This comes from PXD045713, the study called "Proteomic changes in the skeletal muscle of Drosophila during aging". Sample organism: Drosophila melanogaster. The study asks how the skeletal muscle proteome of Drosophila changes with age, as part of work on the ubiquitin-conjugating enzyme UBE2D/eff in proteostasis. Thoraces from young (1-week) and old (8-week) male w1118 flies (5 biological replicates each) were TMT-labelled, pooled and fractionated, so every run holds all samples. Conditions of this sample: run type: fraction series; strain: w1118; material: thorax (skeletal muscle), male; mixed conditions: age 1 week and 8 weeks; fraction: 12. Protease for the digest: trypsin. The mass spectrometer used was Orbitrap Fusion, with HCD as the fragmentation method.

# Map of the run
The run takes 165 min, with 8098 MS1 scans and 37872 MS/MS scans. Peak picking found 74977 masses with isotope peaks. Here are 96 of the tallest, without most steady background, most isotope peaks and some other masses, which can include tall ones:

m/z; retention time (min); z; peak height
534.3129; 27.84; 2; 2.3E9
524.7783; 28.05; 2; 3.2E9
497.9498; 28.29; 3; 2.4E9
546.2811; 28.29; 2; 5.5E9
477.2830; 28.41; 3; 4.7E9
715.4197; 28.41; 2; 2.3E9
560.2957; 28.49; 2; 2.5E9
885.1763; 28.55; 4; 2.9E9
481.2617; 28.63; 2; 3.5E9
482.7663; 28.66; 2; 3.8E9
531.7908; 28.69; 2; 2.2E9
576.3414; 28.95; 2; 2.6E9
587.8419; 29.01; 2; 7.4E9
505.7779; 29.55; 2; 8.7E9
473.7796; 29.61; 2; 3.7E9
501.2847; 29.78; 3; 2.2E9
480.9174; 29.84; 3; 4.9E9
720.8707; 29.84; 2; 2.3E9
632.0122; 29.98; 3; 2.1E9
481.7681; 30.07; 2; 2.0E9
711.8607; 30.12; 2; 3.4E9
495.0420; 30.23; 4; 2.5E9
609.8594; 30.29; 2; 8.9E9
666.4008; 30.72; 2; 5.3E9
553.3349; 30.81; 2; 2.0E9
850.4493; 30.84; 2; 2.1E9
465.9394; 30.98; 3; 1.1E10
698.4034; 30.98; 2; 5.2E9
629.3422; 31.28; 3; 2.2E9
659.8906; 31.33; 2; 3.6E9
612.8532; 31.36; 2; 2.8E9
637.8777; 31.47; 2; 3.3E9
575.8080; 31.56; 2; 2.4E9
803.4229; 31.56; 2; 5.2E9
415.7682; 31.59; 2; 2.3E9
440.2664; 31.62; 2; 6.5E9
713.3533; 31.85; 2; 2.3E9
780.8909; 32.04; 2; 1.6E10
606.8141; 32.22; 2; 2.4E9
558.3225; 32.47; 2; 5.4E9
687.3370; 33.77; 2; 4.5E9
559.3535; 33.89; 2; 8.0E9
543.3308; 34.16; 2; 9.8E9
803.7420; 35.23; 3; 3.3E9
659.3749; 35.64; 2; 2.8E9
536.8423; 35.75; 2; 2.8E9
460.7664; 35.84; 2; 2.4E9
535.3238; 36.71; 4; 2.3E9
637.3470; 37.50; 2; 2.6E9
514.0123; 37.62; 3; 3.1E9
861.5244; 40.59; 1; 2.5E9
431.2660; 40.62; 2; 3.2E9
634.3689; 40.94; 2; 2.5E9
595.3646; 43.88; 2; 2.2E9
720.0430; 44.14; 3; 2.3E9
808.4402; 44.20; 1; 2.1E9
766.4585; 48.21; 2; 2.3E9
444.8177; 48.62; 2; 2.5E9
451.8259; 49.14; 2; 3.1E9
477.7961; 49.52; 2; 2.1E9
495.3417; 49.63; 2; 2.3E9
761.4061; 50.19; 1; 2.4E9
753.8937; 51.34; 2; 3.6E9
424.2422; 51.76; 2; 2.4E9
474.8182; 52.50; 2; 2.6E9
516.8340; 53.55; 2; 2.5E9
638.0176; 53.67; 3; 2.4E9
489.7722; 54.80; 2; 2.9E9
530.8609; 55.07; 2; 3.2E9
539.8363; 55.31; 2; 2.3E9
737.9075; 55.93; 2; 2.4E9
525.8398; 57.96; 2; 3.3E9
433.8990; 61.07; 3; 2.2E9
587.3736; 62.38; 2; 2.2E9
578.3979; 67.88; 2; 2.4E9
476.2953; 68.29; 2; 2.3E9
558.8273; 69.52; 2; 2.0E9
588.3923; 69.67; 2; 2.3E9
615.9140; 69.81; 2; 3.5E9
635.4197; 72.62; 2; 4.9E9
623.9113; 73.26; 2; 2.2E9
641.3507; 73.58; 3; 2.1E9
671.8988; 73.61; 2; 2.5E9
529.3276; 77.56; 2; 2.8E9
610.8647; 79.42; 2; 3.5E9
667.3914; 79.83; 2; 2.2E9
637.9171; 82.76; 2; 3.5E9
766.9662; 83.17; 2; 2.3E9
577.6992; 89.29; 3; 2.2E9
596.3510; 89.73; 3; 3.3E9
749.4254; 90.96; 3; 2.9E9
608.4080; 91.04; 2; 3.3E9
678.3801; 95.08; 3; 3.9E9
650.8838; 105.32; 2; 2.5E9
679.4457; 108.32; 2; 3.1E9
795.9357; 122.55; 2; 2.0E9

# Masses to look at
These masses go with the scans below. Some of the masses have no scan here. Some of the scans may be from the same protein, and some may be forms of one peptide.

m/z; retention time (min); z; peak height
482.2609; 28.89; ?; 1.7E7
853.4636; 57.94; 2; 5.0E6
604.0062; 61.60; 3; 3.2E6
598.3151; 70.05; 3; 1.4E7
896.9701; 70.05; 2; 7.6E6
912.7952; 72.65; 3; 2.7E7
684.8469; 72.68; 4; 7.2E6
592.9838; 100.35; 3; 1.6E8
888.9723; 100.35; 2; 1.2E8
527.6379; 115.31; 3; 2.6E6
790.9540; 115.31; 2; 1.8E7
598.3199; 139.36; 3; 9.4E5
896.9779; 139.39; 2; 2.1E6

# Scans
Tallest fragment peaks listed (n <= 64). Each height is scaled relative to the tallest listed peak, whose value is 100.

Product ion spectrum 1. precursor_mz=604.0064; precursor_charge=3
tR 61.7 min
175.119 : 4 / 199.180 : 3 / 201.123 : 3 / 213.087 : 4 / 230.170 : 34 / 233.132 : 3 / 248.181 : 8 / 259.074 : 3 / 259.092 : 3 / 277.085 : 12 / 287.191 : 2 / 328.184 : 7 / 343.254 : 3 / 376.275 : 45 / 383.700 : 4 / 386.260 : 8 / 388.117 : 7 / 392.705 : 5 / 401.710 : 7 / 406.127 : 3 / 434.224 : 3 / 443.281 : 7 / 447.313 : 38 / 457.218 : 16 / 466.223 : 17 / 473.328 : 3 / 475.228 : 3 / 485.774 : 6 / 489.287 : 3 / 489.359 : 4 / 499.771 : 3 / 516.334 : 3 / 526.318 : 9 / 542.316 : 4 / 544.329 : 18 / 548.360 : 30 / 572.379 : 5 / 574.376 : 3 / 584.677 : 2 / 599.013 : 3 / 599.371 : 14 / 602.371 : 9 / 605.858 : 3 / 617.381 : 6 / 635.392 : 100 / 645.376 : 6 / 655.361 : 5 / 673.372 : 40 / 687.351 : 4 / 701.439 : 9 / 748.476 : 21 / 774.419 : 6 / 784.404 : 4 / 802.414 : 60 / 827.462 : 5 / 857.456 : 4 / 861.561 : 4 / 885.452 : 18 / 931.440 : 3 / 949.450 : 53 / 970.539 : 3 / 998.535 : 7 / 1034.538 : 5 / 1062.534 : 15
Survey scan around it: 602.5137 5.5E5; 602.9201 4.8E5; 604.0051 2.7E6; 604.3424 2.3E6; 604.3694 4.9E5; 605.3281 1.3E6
Fragment assignments: 635.392 [y4], 802.414 [b6], 949.450 [b7], 376.275 [y1], 673.372 [b5], 447.313 [y2], 230.170 [tag ion], 548.360 [y3], 748.476 [y5], 544.329 [b4], 885.452 [b7-CH4SO], 1062.534 [b8], 277.085 [internal EM[Oxidation]], 526.318 [b4-H2O], 386.260 [b2], 388.117 [internal EEM[Oxidation]-H2O], 443.281 [b3], 998.535 [b8-CH4SO], 774.419 [a6], 645.376 [a5], 617.381 [y4-H2O], 1034.538 [a8], 655.361 [b5-H2O], 784.404 [b6-H2O], 861.561 [y6], 406.127 [internal EEM[Oxidation]], 201.123 [internal IS], 259.092 [internal EE], 516.334 [a4], 259.074 [internal EM[Oxidation]-H2O], 931.440 [b7-H2O], 287.191 [b1]
Top hit: [TMT6plex]-GVGTEEM[Oxidation]LISTAK[TMT6plex]
ID confidence: 0.99

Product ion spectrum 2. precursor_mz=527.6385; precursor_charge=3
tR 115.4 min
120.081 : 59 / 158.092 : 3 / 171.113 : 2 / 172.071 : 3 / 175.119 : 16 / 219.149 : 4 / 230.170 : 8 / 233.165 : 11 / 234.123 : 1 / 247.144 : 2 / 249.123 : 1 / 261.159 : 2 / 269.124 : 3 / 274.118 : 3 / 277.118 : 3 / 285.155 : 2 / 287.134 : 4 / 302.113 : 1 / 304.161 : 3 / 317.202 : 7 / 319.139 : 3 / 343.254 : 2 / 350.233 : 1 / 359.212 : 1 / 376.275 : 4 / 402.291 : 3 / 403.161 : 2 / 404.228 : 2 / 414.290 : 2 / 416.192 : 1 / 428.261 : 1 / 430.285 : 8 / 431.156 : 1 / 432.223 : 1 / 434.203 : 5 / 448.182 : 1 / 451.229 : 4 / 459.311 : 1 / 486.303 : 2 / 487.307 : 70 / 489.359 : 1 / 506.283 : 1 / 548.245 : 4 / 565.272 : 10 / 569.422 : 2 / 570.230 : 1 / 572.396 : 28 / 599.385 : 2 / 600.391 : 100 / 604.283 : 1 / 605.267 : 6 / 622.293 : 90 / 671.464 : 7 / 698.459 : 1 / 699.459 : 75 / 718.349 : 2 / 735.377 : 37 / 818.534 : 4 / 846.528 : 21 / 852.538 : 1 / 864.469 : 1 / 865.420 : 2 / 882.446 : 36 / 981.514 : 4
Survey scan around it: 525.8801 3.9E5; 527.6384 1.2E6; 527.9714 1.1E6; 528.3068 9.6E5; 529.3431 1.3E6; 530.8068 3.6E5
Fragment assignments: 600.391 [b4], 622.293 [y5], 699.459 [b5], 487.307 [b3], 120.081 [immonium F], 735.377 [y6], 882.446 [y7], 572.396 [a4], 846.528 [b6], 175.119 [y1], 233.165 [internal FI-CO], 565.272 [y4], 430.285 [b2], 230.170 [tag ion], 671.464 [a5], 317.202 [b1], 605.267 [y5-NH3], 434.203 [y3-NH3], 818.534 [a6], 548.245 [y4-NH3], 981.514 [y8], 451.229 [y3], 287.134 [y2-NH3], 219.149 [internal VF-CO], 402.291 [a2], 172.071 [internal GN], 319.139 [internal GNF], 277.118 [internal FE], 304.161 [y2], 158.092 [y1-NH3], 865.420 [y7-NH3], 718.349 [y6-NH3], 261.159 [internal FI], 285.155 [internal IGN], 247.144 [internal VF], 171.113 [internal IG], 459.311 [a3], 249.123 [internal FE-CO], 604.283 [y5-H2O], 432.223 [internal FIGN], 448.182 [internal GNFE]
Top hit: [TMT6plex]-SIGIVFIGNFER
ID confidence: 0.99

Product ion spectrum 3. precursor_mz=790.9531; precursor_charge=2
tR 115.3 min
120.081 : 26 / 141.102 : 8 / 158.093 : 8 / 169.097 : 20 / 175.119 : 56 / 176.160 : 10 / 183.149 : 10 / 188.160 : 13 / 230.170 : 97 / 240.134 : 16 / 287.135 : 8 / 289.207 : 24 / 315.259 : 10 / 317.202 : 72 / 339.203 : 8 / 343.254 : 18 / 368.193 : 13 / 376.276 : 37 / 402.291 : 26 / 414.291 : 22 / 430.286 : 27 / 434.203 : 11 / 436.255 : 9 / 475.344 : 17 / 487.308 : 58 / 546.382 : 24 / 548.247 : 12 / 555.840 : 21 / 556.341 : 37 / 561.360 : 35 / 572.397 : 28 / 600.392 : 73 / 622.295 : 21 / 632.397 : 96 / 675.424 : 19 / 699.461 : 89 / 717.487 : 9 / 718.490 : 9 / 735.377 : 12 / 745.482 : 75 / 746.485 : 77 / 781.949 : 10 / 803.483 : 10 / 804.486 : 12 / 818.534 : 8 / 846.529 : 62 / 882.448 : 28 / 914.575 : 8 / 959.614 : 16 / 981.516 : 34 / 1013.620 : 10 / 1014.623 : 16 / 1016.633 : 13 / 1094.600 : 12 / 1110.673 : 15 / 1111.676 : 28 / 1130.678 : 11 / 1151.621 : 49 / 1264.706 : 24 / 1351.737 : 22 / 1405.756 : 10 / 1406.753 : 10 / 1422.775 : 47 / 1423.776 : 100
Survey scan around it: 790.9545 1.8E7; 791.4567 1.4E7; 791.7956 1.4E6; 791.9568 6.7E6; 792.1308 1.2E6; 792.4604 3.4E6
The same neutral mass as scan 2, in a different charge state and at about the same time. The peaks in common include scan 2's b4, b5, b6, y1, y5, y6, y7 and y8.
Fragment assignments: 230.170 [tag ion], 699.461 [b5], 600.392 [b4], 317.202 [b1], 846.529 [b6], 487.308 [b3], 175.119 [y1], 1151.621 [y10], 981.516 [y8], 882.448 [y7], 572.397 [a4], 430.286 [b2], 120.081 [immonium F], 402.291 [a2], 289.207 [a1], 1264.706 [y11], 622.295 [y5], 959.614 [b7], 1016.633 [b8], 368.193 [y6++], 735.377 [y6], 548.247 [y4-NH3], 1094.600 [y9], 434.203 [y3-NH3], 1130.678 [b9], 781.949 [precursor-H2O++], 158.093 [y1-NH3], 287.135 [y2-NH3], 818.534 [a6]
Top hit: [TMT6plex]-SIGIVFIGNFER
ID confidence: 0.99

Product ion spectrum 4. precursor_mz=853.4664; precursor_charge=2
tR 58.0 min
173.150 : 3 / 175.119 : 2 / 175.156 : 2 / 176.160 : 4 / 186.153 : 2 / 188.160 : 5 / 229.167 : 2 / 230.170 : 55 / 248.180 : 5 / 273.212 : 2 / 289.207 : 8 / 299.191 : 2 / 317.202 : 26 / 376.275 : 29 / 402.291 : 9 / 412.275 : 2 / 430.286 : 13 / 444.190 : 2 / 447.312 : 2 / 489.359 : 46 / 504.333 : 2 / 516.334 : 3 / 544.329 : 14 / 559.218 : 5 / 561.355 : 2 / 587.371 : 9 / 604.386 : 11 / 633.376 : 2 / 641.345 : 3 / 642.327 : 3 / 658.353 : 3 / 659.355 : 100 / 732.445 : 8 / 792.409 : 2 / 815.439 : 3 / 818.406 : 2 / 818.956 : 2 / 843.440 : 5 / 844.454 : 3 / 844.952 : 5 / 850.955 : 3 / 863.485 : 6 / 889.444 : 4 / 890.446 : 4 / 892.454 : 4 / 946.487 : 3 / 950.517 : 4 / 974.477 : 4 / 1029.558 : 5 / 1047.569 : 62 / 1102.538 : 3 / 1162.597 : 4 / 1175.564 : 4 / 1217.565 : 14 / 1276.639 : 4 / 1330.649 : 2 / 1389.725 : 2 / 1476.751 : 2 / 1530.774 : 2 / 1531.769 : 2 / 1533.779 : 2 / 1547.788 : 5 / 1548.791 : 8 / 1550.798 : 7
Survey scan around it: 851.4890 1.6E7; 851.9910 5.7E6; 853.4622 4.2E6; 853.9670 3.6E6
Fragment assignments: 659.355 [b4], 1047.569 [y7], 230.170 [tag ion], 489.359 [y2], 376.275 [y1], 317.202 [b1], 544.329 [b3], 1217.565 [b9], 430.286 [b2], 604.386 [y3], 402.291 [a2], 732.445 [y4], 289.207 [a1], 863.485 [y5], 559.218 [internal PSMQD], 843.440 [b6], 1029.558 [y7-H2O], 844.952 [precursor-NH3++], 1276.639 [y9], 950.517 [y6], 974.477 [b7], 1162.597 [y8], 516.334 [a3], 844.454 [precursor-H2O++], 641.345 [b4-H2O], 642.327 [b4-NH3], 946.487 [a7], 1102.538 [b8], 1330.649 [b10], 444.190 [internal PSMQ], 412.275 [b2-H2O], 1389.725 [y10]
Top hit: [TMT6plex]-SINDPSMQDLK[TMT6plex]
ID confidence: 0.99

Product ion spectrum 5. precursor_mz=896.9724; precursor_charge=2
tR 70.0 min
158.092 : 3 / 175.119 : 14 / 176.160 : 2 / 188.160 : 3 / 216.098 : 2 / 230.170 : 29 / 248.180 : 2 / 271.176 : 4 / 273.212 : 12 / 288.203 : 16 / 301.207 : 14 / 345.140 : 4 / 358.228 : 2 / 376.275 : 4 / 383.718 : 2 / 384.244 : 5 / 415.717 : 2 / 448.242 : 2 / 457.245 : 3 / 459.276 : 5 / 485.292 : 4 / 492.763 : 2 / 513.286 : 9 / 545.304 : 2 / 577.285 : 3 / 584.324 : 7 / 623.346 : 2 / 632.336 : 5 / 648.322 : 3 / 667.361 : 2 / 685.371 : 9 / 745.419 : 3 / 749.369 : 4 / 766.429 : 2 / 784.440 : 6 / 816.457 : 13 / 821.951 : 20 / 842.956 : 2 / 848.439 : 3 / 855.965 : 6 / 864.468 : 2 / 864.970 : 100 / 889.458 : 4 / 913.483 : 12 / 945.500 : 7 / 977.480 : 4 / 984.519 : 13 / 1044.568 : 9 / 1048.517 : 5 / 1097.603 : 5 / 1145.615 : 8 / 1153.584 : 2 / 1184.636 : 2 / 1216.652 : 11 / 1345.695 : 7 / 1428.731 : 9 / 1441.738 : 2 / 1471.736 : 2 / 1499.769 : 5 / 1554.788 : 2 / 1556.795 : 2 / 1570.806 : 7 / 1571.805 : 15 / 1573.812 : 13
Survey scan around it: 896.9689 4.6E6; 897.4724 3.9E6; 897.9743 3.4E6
Fragment assignments: 864.970 [precursor-CH4SO++], 230.170 [tag ion], 288.203 [y2], 301.207 [b1], 175.119 [y1], 816.457 [y7], 984.519 [b8-CH4SO], 913.483 [b7-CH4SO], 273.212 [a1], 1216.652 [y11], 1044.568 [y9], 513.286 [b3-CH4SO], 1428.731 [y13-CH4SO], 685.371 [b5-CH4SO], 1145.615 [y10], 584.324 [b4-CH4SO], 945.500 [y8], 1345.695 [y12], 784.440 [b6-CH4SO], 1097.603 [b9-CH4SO], 632.336 [y5], 384.244 [b2-CH4SO], 1048.517 [b8], 749.369 [b5], 345.140 [internal SQE], 977.480 [b7], 271.176 [y2-NH3], 158.092 [y1-NH3], 648.322 [b4], 745.419 [y6], 848.439 [b6], 577.285 [b3], 1441.738 [b12-CH4SO], 1184.636 [b10-CH4SO], 545.304 [y4], 448.242 [b2]
Top hit: [TMT6plex]-AM[Oxidation]EATVEAISQEIR
ID confidence: 0.99

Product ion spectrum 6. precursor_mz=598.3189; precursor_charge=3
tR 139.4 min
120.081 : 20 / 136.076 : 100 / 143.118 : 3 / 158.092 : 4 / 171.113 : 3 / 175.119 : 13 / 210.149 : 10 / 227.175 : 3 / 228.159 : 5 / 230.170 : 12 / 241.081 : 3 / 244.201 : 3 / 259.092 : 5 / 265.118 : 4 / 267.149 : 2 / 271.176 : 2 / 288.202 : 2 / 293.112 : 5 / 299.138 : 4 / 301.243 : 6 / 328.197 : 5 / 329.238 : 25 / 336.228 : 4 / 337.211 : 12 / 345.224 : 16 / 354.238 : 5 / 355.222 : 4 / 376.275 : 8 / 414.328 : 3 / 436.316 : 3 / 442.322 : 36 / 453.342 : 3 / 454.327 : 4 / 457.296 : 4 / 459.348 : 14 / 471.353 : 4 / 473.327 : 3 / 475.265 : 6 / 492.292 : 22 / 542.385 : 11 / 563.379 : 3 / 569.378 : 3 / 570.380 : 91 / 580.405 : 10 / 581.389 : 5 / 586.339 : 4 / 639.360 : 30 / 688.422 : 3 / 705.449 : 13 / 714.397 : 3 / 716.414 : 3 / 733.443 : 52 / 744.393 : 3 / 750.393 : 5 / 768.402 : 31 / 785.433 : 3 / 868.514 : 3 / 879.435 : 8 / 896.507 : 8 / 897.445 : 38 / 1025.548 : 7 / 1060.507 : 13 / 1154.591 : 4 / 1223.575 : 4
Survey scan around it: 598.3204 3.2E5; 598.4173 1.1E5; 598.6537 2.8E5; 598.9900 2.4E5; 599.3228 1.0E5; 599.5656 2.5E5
Fragment assignments: 136.076 [immonium Y], 570.380 [b3], 733.443 [b4], 897.445 [y7], 442.322 [b2], 768.402 [y6], 639.360 [y5], 329.238 [b1], 492.292 [y4], 120.081 [immonium F], 345.224 [y3], 175.119 [y1], 1060.507 [y8], 705.449 [a4], 230.170 [tag ion], 542.385 [a3], 879.435 [y7-H2O], 896.507 [b5], 1025.548 [b6], 301.243 [a1], 475.265 [y4-NH3], 259.092 [internal EE], 750.393 [y6-H2O], 293.112 [internal YE], 328.197 [y3-NH3], 158.092 [y1-NH3], 1223.575 [y9], 1154.591 [b7], 265.118 [internal YE-CO], 143.118 [internal GI-CO], 868.514 [a5], 414.328 [a2], 716.414 [b4-NH3], 171.113 [internal GI], 241.081 [internal EE-H2O], 271.176 [y2-NH3], 288.202 [y2]
Top hit: [TMT6plex]-VLQYYEEFFGIR
ID confidence: 0.99

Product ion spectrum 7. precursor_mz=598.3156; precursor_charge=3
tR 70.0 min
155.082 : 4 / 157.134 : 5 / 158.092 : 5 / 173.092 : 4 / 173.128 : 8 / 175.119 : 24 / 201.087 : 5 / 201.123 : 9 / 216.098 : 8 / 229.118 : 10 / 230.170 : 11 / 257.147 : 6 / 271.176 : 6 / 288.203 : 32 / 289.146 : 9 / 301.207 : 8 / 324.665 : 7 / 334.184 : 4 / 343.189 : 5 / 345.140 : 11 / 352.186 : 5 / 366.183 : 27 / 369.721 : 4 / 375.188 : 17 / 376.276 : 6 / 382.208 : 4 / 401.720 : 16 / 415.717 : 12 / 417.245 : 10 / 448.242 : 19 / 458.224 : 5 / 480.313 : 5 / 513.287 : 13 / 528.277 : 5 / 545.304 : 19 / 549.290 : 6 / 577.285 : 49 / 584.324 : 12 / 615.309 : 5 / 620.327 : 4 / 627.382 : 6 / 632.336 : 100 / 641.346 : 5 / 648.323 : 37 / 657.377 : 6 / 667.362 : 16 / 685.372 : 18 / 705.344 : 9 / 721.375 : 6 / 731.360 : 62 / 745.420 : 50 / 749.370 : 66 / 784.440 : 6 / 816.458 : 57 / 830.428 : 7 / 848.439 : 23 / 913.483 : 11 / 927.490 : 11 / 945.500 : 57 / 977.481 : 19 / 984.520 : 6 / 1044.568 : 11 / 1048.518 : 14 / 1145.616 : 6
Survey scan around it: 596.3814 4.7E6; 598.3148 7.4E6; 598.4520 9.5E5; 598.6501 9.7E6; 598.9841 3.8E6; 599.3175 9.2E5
Same neutral mass as scan 5, in a different charge state and at about the same time. The peaks in common include that scan's y2, y4, y5, y6, y7, y8, y9 and y10.
Fragment assignments: 632.336 [y5], 749.370 [b5], 731.360 [b5-H2O], 816.458 [y7], 945.500 [y8], 745.420 [y6], 577.285 [b3], 648.323 [b4], 288.203 [y2], 175.119 [y1], 848.439 [b6], 977.481 [b7], 448.242 [b2], 545.304 [y4], 685.372 [b5-CH4SO], 1048.518 [b8], 513.287 [b3-CH4SO], 584.324 [b4-CH4SO], 345.140 [internal SQE], 230.170 [tag ion], 913.483 [b7-CH4SO], 927.490 [y8-H2O], 1044.568 [y9], 417.245 [y3], 229.118 [internal VE], 201.123 [internal TV], 216.098 [internal SQ], 173.128 [internal TV-CO], 301.207 [b1], 830.428 [b6-H2O], 984.520 [b8-CH4SO], 549.290 [a3], 784.440 [b6-CH4SO], 1145.616 [y10], 721.375 [a5], 271.176 [y2-NH3], 615.309 [y5-NH3], 528.277 [y4-NH3], 201.087 [internal EA], 458.224 [internal ISQE], 158.092 [y1-NH3], 620.327 [a4], 173.092 [internal AT], 155.082 [internal AT-H2O]
Top hit: [TMT6plex]-AM[Oxidation]EATVEAISQEIR
ID confidence: 0.99

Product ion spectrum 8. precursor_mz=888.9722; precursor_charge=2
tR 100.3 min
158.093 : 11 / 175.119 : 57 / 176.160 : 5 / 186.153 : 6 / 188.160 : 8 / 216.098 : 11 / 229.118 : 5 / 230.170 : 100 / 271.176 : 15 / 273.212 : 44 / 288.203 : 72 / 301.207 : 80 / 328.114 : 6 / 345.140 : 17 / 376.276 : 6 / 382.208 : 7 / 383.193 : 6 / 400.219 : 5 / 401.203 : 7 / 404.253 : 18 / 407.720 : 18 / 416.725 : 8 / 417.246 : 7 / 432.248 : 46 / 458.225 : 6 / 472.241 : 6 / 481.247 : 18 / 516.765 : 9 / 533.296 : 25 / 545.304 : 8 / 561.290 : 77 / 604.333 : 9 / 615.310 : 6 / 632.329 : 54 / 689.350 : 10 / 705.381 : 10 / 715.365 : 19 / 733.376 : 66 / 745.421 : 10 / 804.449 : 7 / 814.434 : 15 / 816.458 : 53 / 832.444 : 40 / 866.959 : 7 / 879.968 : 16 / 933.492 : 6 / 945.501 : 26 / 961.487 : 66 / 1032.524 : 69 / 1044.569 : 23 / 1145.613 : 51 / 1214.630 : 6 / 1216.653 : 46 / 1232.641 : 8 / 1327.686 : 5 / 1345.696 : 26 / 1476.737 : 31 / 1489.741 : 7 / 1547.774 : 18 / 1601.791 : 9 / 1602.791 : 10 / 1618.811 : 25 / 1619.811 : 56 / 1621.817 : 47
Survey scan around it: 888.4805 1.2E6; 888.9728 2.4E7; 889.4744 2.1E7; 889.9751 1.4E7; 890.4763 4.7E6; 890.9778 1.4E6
Compared with scan 7, the neutral mass is about 16.00 Da lighter. Recurring here: that scan's y1, y2, y3, y4, y6, y7, y8 and y9. Moved by the same mass: that scan's b2 to 432.248, b3 to 561.290, b4 to 632.329, b5 to 733.376, b6 to 832.444.
Fragment assignments: 230.170 [tag ion], 301.207 [b1], 561.290 [b3], 288.203 [y2], 1032.524 [b8], 961.487 [b7], 733.376 [b5], 175.119 [y1], 632.329 [b4], 816.458 [y7], 1145.613 [b9], 432.248 [b2], 1216.653 [y11], 273.212 [a1], 832.444 [b6], 1476.737 [y13], 1345.696 [y12], 945.501 [y8], 533.296 [a3], 1044.569 [y9], 715.365 [b5-H2O], 404.253 [a2], 345.140 [internal SQE], 879.968 [precursor-H2O++], 271.176 [y2-NH3], 814.434 [b6-H2O], 216.098 [internal SQ], 158.093 [y1-NH3], 745.421 [y6], 705.381 [a5], 604.333 [a4], 545.304 [y4], 1232.641 [b10], 804.449 [a6], 401.203 [internal EATV], 417.246 [y3], 1489.741 [b12], 458.225 [internal ISQE], 615.310 [y5-NH3], 1214.630 [b10-H2O], 933.492 [a7], 229.118 [internal VE], 1327.686 [y12-H2O], 400.219 [y3-NH3]
Top hit: [TMT6plex]-AMEATVEAISQEIR
ID confidence: 0.99

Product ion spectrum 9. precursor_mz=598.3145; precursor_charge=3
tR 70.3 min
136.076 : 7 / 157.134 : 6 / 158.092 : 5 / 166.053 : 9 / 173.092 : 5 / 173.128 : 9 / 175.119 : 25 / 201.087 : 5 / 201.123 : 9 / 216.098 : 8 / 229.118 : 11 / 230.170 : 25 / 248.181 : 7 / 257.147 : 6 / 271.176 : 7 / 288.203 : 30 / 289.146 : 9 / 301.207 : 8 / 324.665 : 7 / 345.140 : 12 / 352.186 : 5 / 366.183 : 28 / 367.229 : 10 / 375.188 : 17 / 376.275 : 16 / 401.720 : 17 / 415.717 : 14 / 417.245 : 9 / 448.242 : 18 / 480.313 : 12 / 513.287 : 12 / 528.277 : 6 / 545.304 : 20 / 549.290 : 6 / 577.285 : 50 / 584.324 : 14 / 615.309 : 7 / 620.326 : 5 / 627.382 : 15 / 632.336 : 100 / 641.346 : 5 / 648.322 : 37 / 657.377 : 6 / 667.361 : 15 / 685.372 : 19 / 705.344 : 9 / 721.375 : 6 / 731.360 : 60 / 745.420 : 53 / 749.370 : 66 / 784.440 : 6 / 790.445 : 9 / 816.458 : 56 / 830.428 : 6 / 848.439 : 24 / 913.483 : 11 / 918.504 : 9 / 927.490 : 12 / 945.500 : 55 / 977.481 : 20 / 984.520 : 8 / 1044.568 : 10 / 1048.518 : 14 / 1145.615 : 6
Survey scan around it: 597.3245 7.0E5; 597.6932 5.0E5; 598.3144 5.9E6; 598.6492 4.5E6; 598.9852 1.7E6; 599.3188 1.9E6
Same precursor as scan 7 and at about the same time. The peaks in common include scan 7's y3, y4, y5, y6, y7, y8, y9 and y10.
Fragment assignments: 632.336 [y5], 749.370 [b5], 731.360 [b5-H2O], 816.458 [y7], 945.500 [y8], 745.420 [y6], 577.285 [b3], 648.322 [b4], 288.203 [y2], 230.170 [tag ion], 175.119 [y1], 848.439 [b6], 977.481 [b7], 545.304 [y4], 685.372 [b5-CH4SO], 448.242 [b2], 1048.518 [b8], 584.324 [b4-CH4SO], 513.287 [b3-CH4SO], 345.140 [internal SQE], 927.490 [y8-H2O], 913.483 [b7-CH4SO], 229.118 [internal VE], 1044.568 [y9], 417.245 [y3], 201.123 [internal TV], 173.128 [internal TV-CO], 216.098 [internal SQ], 301.207 [b1], 984.520 [b8-CH4SO], 615.309 [y5-NH3], 271.176 [y2-NH3], 784.440 [b6-CH4SO], 549.290 [a3], 1145.615 [y10], 721.375 [a5], 528.277 [y4-NH3], 830.428 [b6-H2O], 173.092 [internal AT], 158.092 [y1-NH3], 620.326 [a4], 201.087 [internal EA]
Top hit: [TMT6plex]-AM[Oxidation]EATVEAISQEIR
ID confidence: 0.99

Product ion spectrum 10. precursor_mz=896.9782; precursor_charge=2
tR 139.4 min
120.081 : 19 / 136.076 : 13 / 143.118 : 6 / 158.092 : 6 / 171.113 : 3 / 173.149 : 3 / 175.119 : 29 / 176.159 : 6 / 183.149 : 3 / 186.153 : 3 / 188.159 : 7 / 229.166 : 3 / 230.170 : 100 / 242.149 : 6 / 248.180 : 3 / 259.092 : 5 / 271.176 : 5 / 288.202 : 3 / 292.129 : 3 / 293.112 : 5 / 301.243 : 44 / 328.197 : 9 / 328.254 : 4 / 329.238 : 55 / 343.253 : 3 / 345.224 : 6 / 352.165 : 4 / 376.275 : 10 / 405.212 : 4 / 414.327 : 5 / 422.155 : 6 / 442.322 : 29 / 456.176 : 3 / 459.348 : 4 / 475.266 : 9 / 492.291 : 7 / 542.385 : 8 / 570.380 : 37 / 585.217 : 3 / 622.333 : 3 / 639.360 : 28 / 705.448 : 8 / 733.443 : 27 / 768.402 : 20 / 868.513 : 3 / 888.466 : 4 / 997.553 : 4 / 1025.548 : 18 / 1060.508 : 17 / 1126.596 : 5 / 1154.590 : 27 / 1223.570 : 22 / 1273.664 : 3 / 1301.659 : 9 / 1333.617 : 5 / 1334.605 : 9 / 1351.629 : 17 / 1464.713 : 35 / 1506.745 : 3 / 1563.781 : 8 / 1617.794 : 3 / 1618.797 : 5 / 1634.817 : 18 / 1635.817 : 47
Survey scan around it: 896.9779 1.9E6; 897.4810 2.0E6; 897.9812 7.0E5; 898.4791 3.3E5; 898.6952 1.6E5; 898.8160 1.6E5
The same neutral mass as scan 6, in a different charge state and at about the same time. Recurring here: that scan's y1, y2, y3, y4, y5, y6, y8 and y9.
Fragment assignments: 230.170 [tag ion], 329.238 [b1], 301.243 [a1], 570.380 [b3], 1464.713 [y11], 442.322 [b2], 175.119 [y1], 639.360 [y5], 1154.590 [b7], 733.443 [b4], 1223.570 [y9], 768.402 [y6], 120.081 [immonium F], 1025.548 [b6], 1351.629 [y10], 1060.508 [y8], 136.076 [immonium Y], 1301.659 [b8], 328.197 [y3-NH3], 475.266 [y4-NH3], 1334.605 [y10-NH3], 542.385 [a3], 705.448 [a4], 492.291 [y4], 242.149 [internal LQ], 422.155 [internal YEE], 143.118 [internal GI-CO], 158.092 [y1-NH3], 345.224 [y3], 414.327 [a2], 293.112 [internal YE], 1333.617 [y10-H2O], 271.176 [y2-NH3], 259.092 [internal EE], 1126.596 [a7], 888.466 [precursor-NH3++], 405.212 [internal LQY], 352.165 [internal FFG], 997.553 [a6], 456.176 [internal YYE], 1273.664 [a8], 585.217 [internal YYEE], 171.113 [internal GI], 292.129 [internal QY], 288.202 [y2], 622.333 [y5-NH3]
Top hit: [TMT6plex]-VLQYYEEFFGIR
ID confidence: 0.99

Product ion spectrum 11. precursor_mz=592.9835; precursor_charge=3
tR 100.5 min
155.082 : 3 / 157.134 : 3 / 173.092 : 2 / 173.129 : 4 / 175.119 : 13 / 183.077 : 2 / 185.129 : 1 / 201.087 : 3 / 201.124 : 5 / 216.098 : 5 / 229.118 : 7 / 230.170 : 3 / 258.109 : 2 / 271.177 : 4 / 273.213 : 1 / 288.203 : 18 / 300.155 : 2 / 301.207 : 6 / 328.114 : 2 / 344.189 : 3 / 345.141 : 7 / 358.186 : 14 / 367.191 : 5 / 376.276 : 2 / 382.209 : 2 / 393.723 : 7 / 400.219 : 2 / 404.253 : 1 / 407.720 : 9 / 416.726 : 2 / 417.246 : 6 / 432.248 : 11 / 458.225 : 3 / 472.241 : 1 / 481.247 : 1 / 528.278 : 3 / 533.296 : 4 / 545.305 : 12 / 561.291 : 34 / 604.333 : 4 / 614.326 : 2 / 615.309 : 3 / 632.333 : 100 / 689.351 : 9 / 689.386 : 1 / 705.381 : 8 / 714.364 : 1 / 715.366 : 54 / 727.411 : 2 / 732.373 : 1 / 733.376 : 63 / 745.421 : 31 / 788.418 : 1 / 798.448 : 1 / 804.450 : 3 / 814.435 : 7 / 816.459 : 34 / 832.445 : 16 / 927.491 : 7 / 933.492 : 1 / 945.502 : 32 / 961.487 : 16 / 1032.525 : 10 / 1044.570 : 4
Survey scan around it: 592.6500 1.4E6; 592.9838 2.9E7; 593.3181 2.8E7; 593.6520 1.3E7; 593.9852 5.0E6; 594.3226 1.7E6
The same neutral mass as scan 8, at another charge and at about the same time. Shared peaks include scan 8's y1, y2, y3, y4, y6, y7, y8 and y9.
Fragment assignments: 632.333 [b4], 733.376 [b5], 715.366 [b5-H2O], 816.459 [y7], 561.291 [b3], 945.502 [y8], 745.421 [y6], 288.203 [y2], 832.445 [b6], 961.487 [b7], 175.119 [y1], 545.305 [y4], 432.248 [b2], 1032.525 [b8], 705.381 [a5], 814.435 [b6-H2O], 345.141 [internal SQE], 229.118 [internal VE], 927.491 [y8-H2O], 301.207 [b1], 417.246 [y3], 216.098 [internal SQ], 201.124 [internal TV], 533.296 [a3], 1044.570 [y9], 173.129 [internal TV-CO], 271.177 [y2-NH3], 604.333 [a4], 230.170 [tag ion], 615.309 [y5-NH3], 528.278 [y4-NH3], 157.134 [internal AI-CO], 201.087 [internal EA], 804.450 [a6], 155.082 [internal AT-H2O], 458.225 [internal ISQE], 173.092 [internal AT], 400.219 [y3-NH3], 183.077 [internal EA-H2O], 300.155 [internal VEA], 258.109 [internal QE], 727.411 [y6-H2O], 273.213 [a1], 404.253 [a2], 933.492 [a7], 798.448 [y7-H2O], 185.129 [internal AI]
Top hit: [TMT6plex]-AMEATVEAISQEIR
ID confidence: 0.99

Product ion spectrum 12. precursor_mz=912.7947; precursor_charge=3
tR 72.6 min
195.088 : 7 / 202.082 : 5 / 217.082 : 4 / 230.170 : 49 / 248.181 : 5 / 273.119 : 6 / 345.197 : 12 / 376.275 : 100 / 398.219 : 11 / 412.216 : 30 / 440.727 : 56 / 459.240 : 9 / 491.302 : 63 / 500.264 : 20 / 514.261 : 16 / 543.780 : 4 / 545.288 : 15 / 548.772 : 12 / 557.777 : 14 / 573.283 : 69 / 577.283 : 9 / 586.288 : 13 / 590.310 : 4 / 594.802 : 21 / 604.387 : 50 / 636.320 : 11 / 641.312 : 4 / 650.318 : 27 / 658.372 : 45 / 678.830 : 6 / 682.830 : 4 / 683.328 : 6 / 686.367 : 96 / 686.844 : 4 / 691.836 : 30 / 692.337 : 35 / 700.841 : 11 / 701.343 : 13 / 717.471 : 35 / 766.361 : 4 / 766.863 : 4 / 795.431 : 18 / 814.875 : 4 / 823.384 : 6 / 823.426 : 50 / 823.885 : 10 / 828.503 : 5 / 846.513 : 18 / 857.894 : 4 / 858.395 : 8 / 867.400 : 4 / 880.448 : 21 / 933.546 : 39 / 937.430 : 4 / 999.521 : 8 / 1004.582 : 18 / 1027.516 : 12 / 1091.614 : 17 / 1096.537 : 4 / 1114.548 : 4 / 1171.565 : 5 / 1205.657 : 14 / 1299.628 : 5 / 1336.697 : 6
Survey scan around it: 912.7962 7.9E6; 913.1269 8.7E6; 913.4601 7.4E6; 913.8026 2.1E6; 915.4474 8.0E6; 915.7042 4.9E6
Fragment assignments: 376.275 [y1], 686.367 [b4], 573.283 [b3], 491.302 [y2], 440.727 [b6++], 604.387 [y3], 823.426 [b5], 230.170 [tag ion], 658.372 [a4], 933.546 [y6], 692.337 [b11-H2O++ 13C], 717.471 [y4], 691.836 [b11-H2O++], 412.216 [b5++], 650.318 [b10++], 880.448 [b6], 795.431 [a5], 846.513 [y5], 1004.582 [y7], 1091.614 [y8], 514.261 [b7++], 545.288 [a3], 557.777 [b8++], 1205.657 [y9], 586.288 [b9++], 701.343 [b11++ 13C], 345.197 [b1], 1027.516 [b7], 548.772 [b8-H2O++], 700.841 [b11++], 823.885 [b13++ 13C], 459.240 [b2], 577.283 [b9-H2O++], 999.521 [a7], 858.395 [b14-H2O++ 13C], 195.088 [internal HG], 273.119 [internal SGQ], 823.384 [b13++], 1336.697 [y10], 828.503 [y5-H2O], 1299.628 [b10], 1171.565 [b9], 202.082 [internal NS], 857.894 [b14-H2O++], 641.312 [b10-H2O++], 1114.548 [b8], 217.082 [internal SE], 814.875 [b13-NH3++], 766.863 [b12++ 13C], 1096.537 [b8-H2O], 766.361 [b12++]
Top hit: [TMT6plex]-DNNLHGFSGQTMNSASELIDK[TMT6plex]
ID confidence: 0.99

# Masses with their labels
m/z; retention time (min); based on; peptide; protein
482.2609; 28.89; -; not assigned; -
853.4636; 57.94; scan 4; [TMT6plex]-SINDPSMQDLK[TMT6plex]; rhea
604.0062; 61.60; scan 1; [TMT6plex]-GVGTEEM[Oxidation]LISTAK[TMT6plex]; rhea
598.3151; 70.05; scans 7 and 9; [TMT6plex]-AM[Oxidation]EATVEAISQEIR; rhea
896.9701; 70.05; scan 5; [TMT6plex]-AM[Oxidation]EATVEAISQEIR; rhea
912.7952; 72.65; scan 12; [TMT6plex]-DNNLHGFSGQTMNSASELIDK[TMT6plex]; rhea
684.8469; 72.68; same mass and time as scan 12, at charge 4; [TMT6plex]-DNNLHGFSGQTMNSASELIDK[TMT6plex]; rhea
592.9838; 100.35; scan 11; [TMT6plex]-AMEATVEAISQEIR; rhea
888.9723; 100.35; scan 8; [TMT6plex]-AMEATVEAISQEIR; rhea
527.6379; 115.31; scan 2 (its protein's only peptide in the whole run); [TMT6plex]-SIGIVFIGNFER; PGRP-SB1 (rests on one peptide)
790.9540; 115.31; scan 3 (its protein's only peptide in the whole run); [TMT6plex]-SIGIVFIGNFER; PGRP-SB1 (rests on one peptide)
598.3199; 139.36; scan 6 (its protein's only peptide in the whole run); [TMT6plex]-VLQYYEEFFGIR; Aminopeptidase (Q95SR0) (rests on one peptide)
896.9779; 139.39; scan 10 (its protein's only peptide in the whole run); [TMT6plex]-VLQYYEEFFGIR; Aminopeptidase (Q95SR0) (rests on one peptide)

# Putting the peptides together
- Scans 1, 4, 5, 7, 8, 9, 11 and 12: 4 peptides of Rhea, isoform B (rhea, Q9VSL8). These scans cover residues 1699-1719, 2114-2124, 2154-2167 and 2424-2436 of its 2836 residues.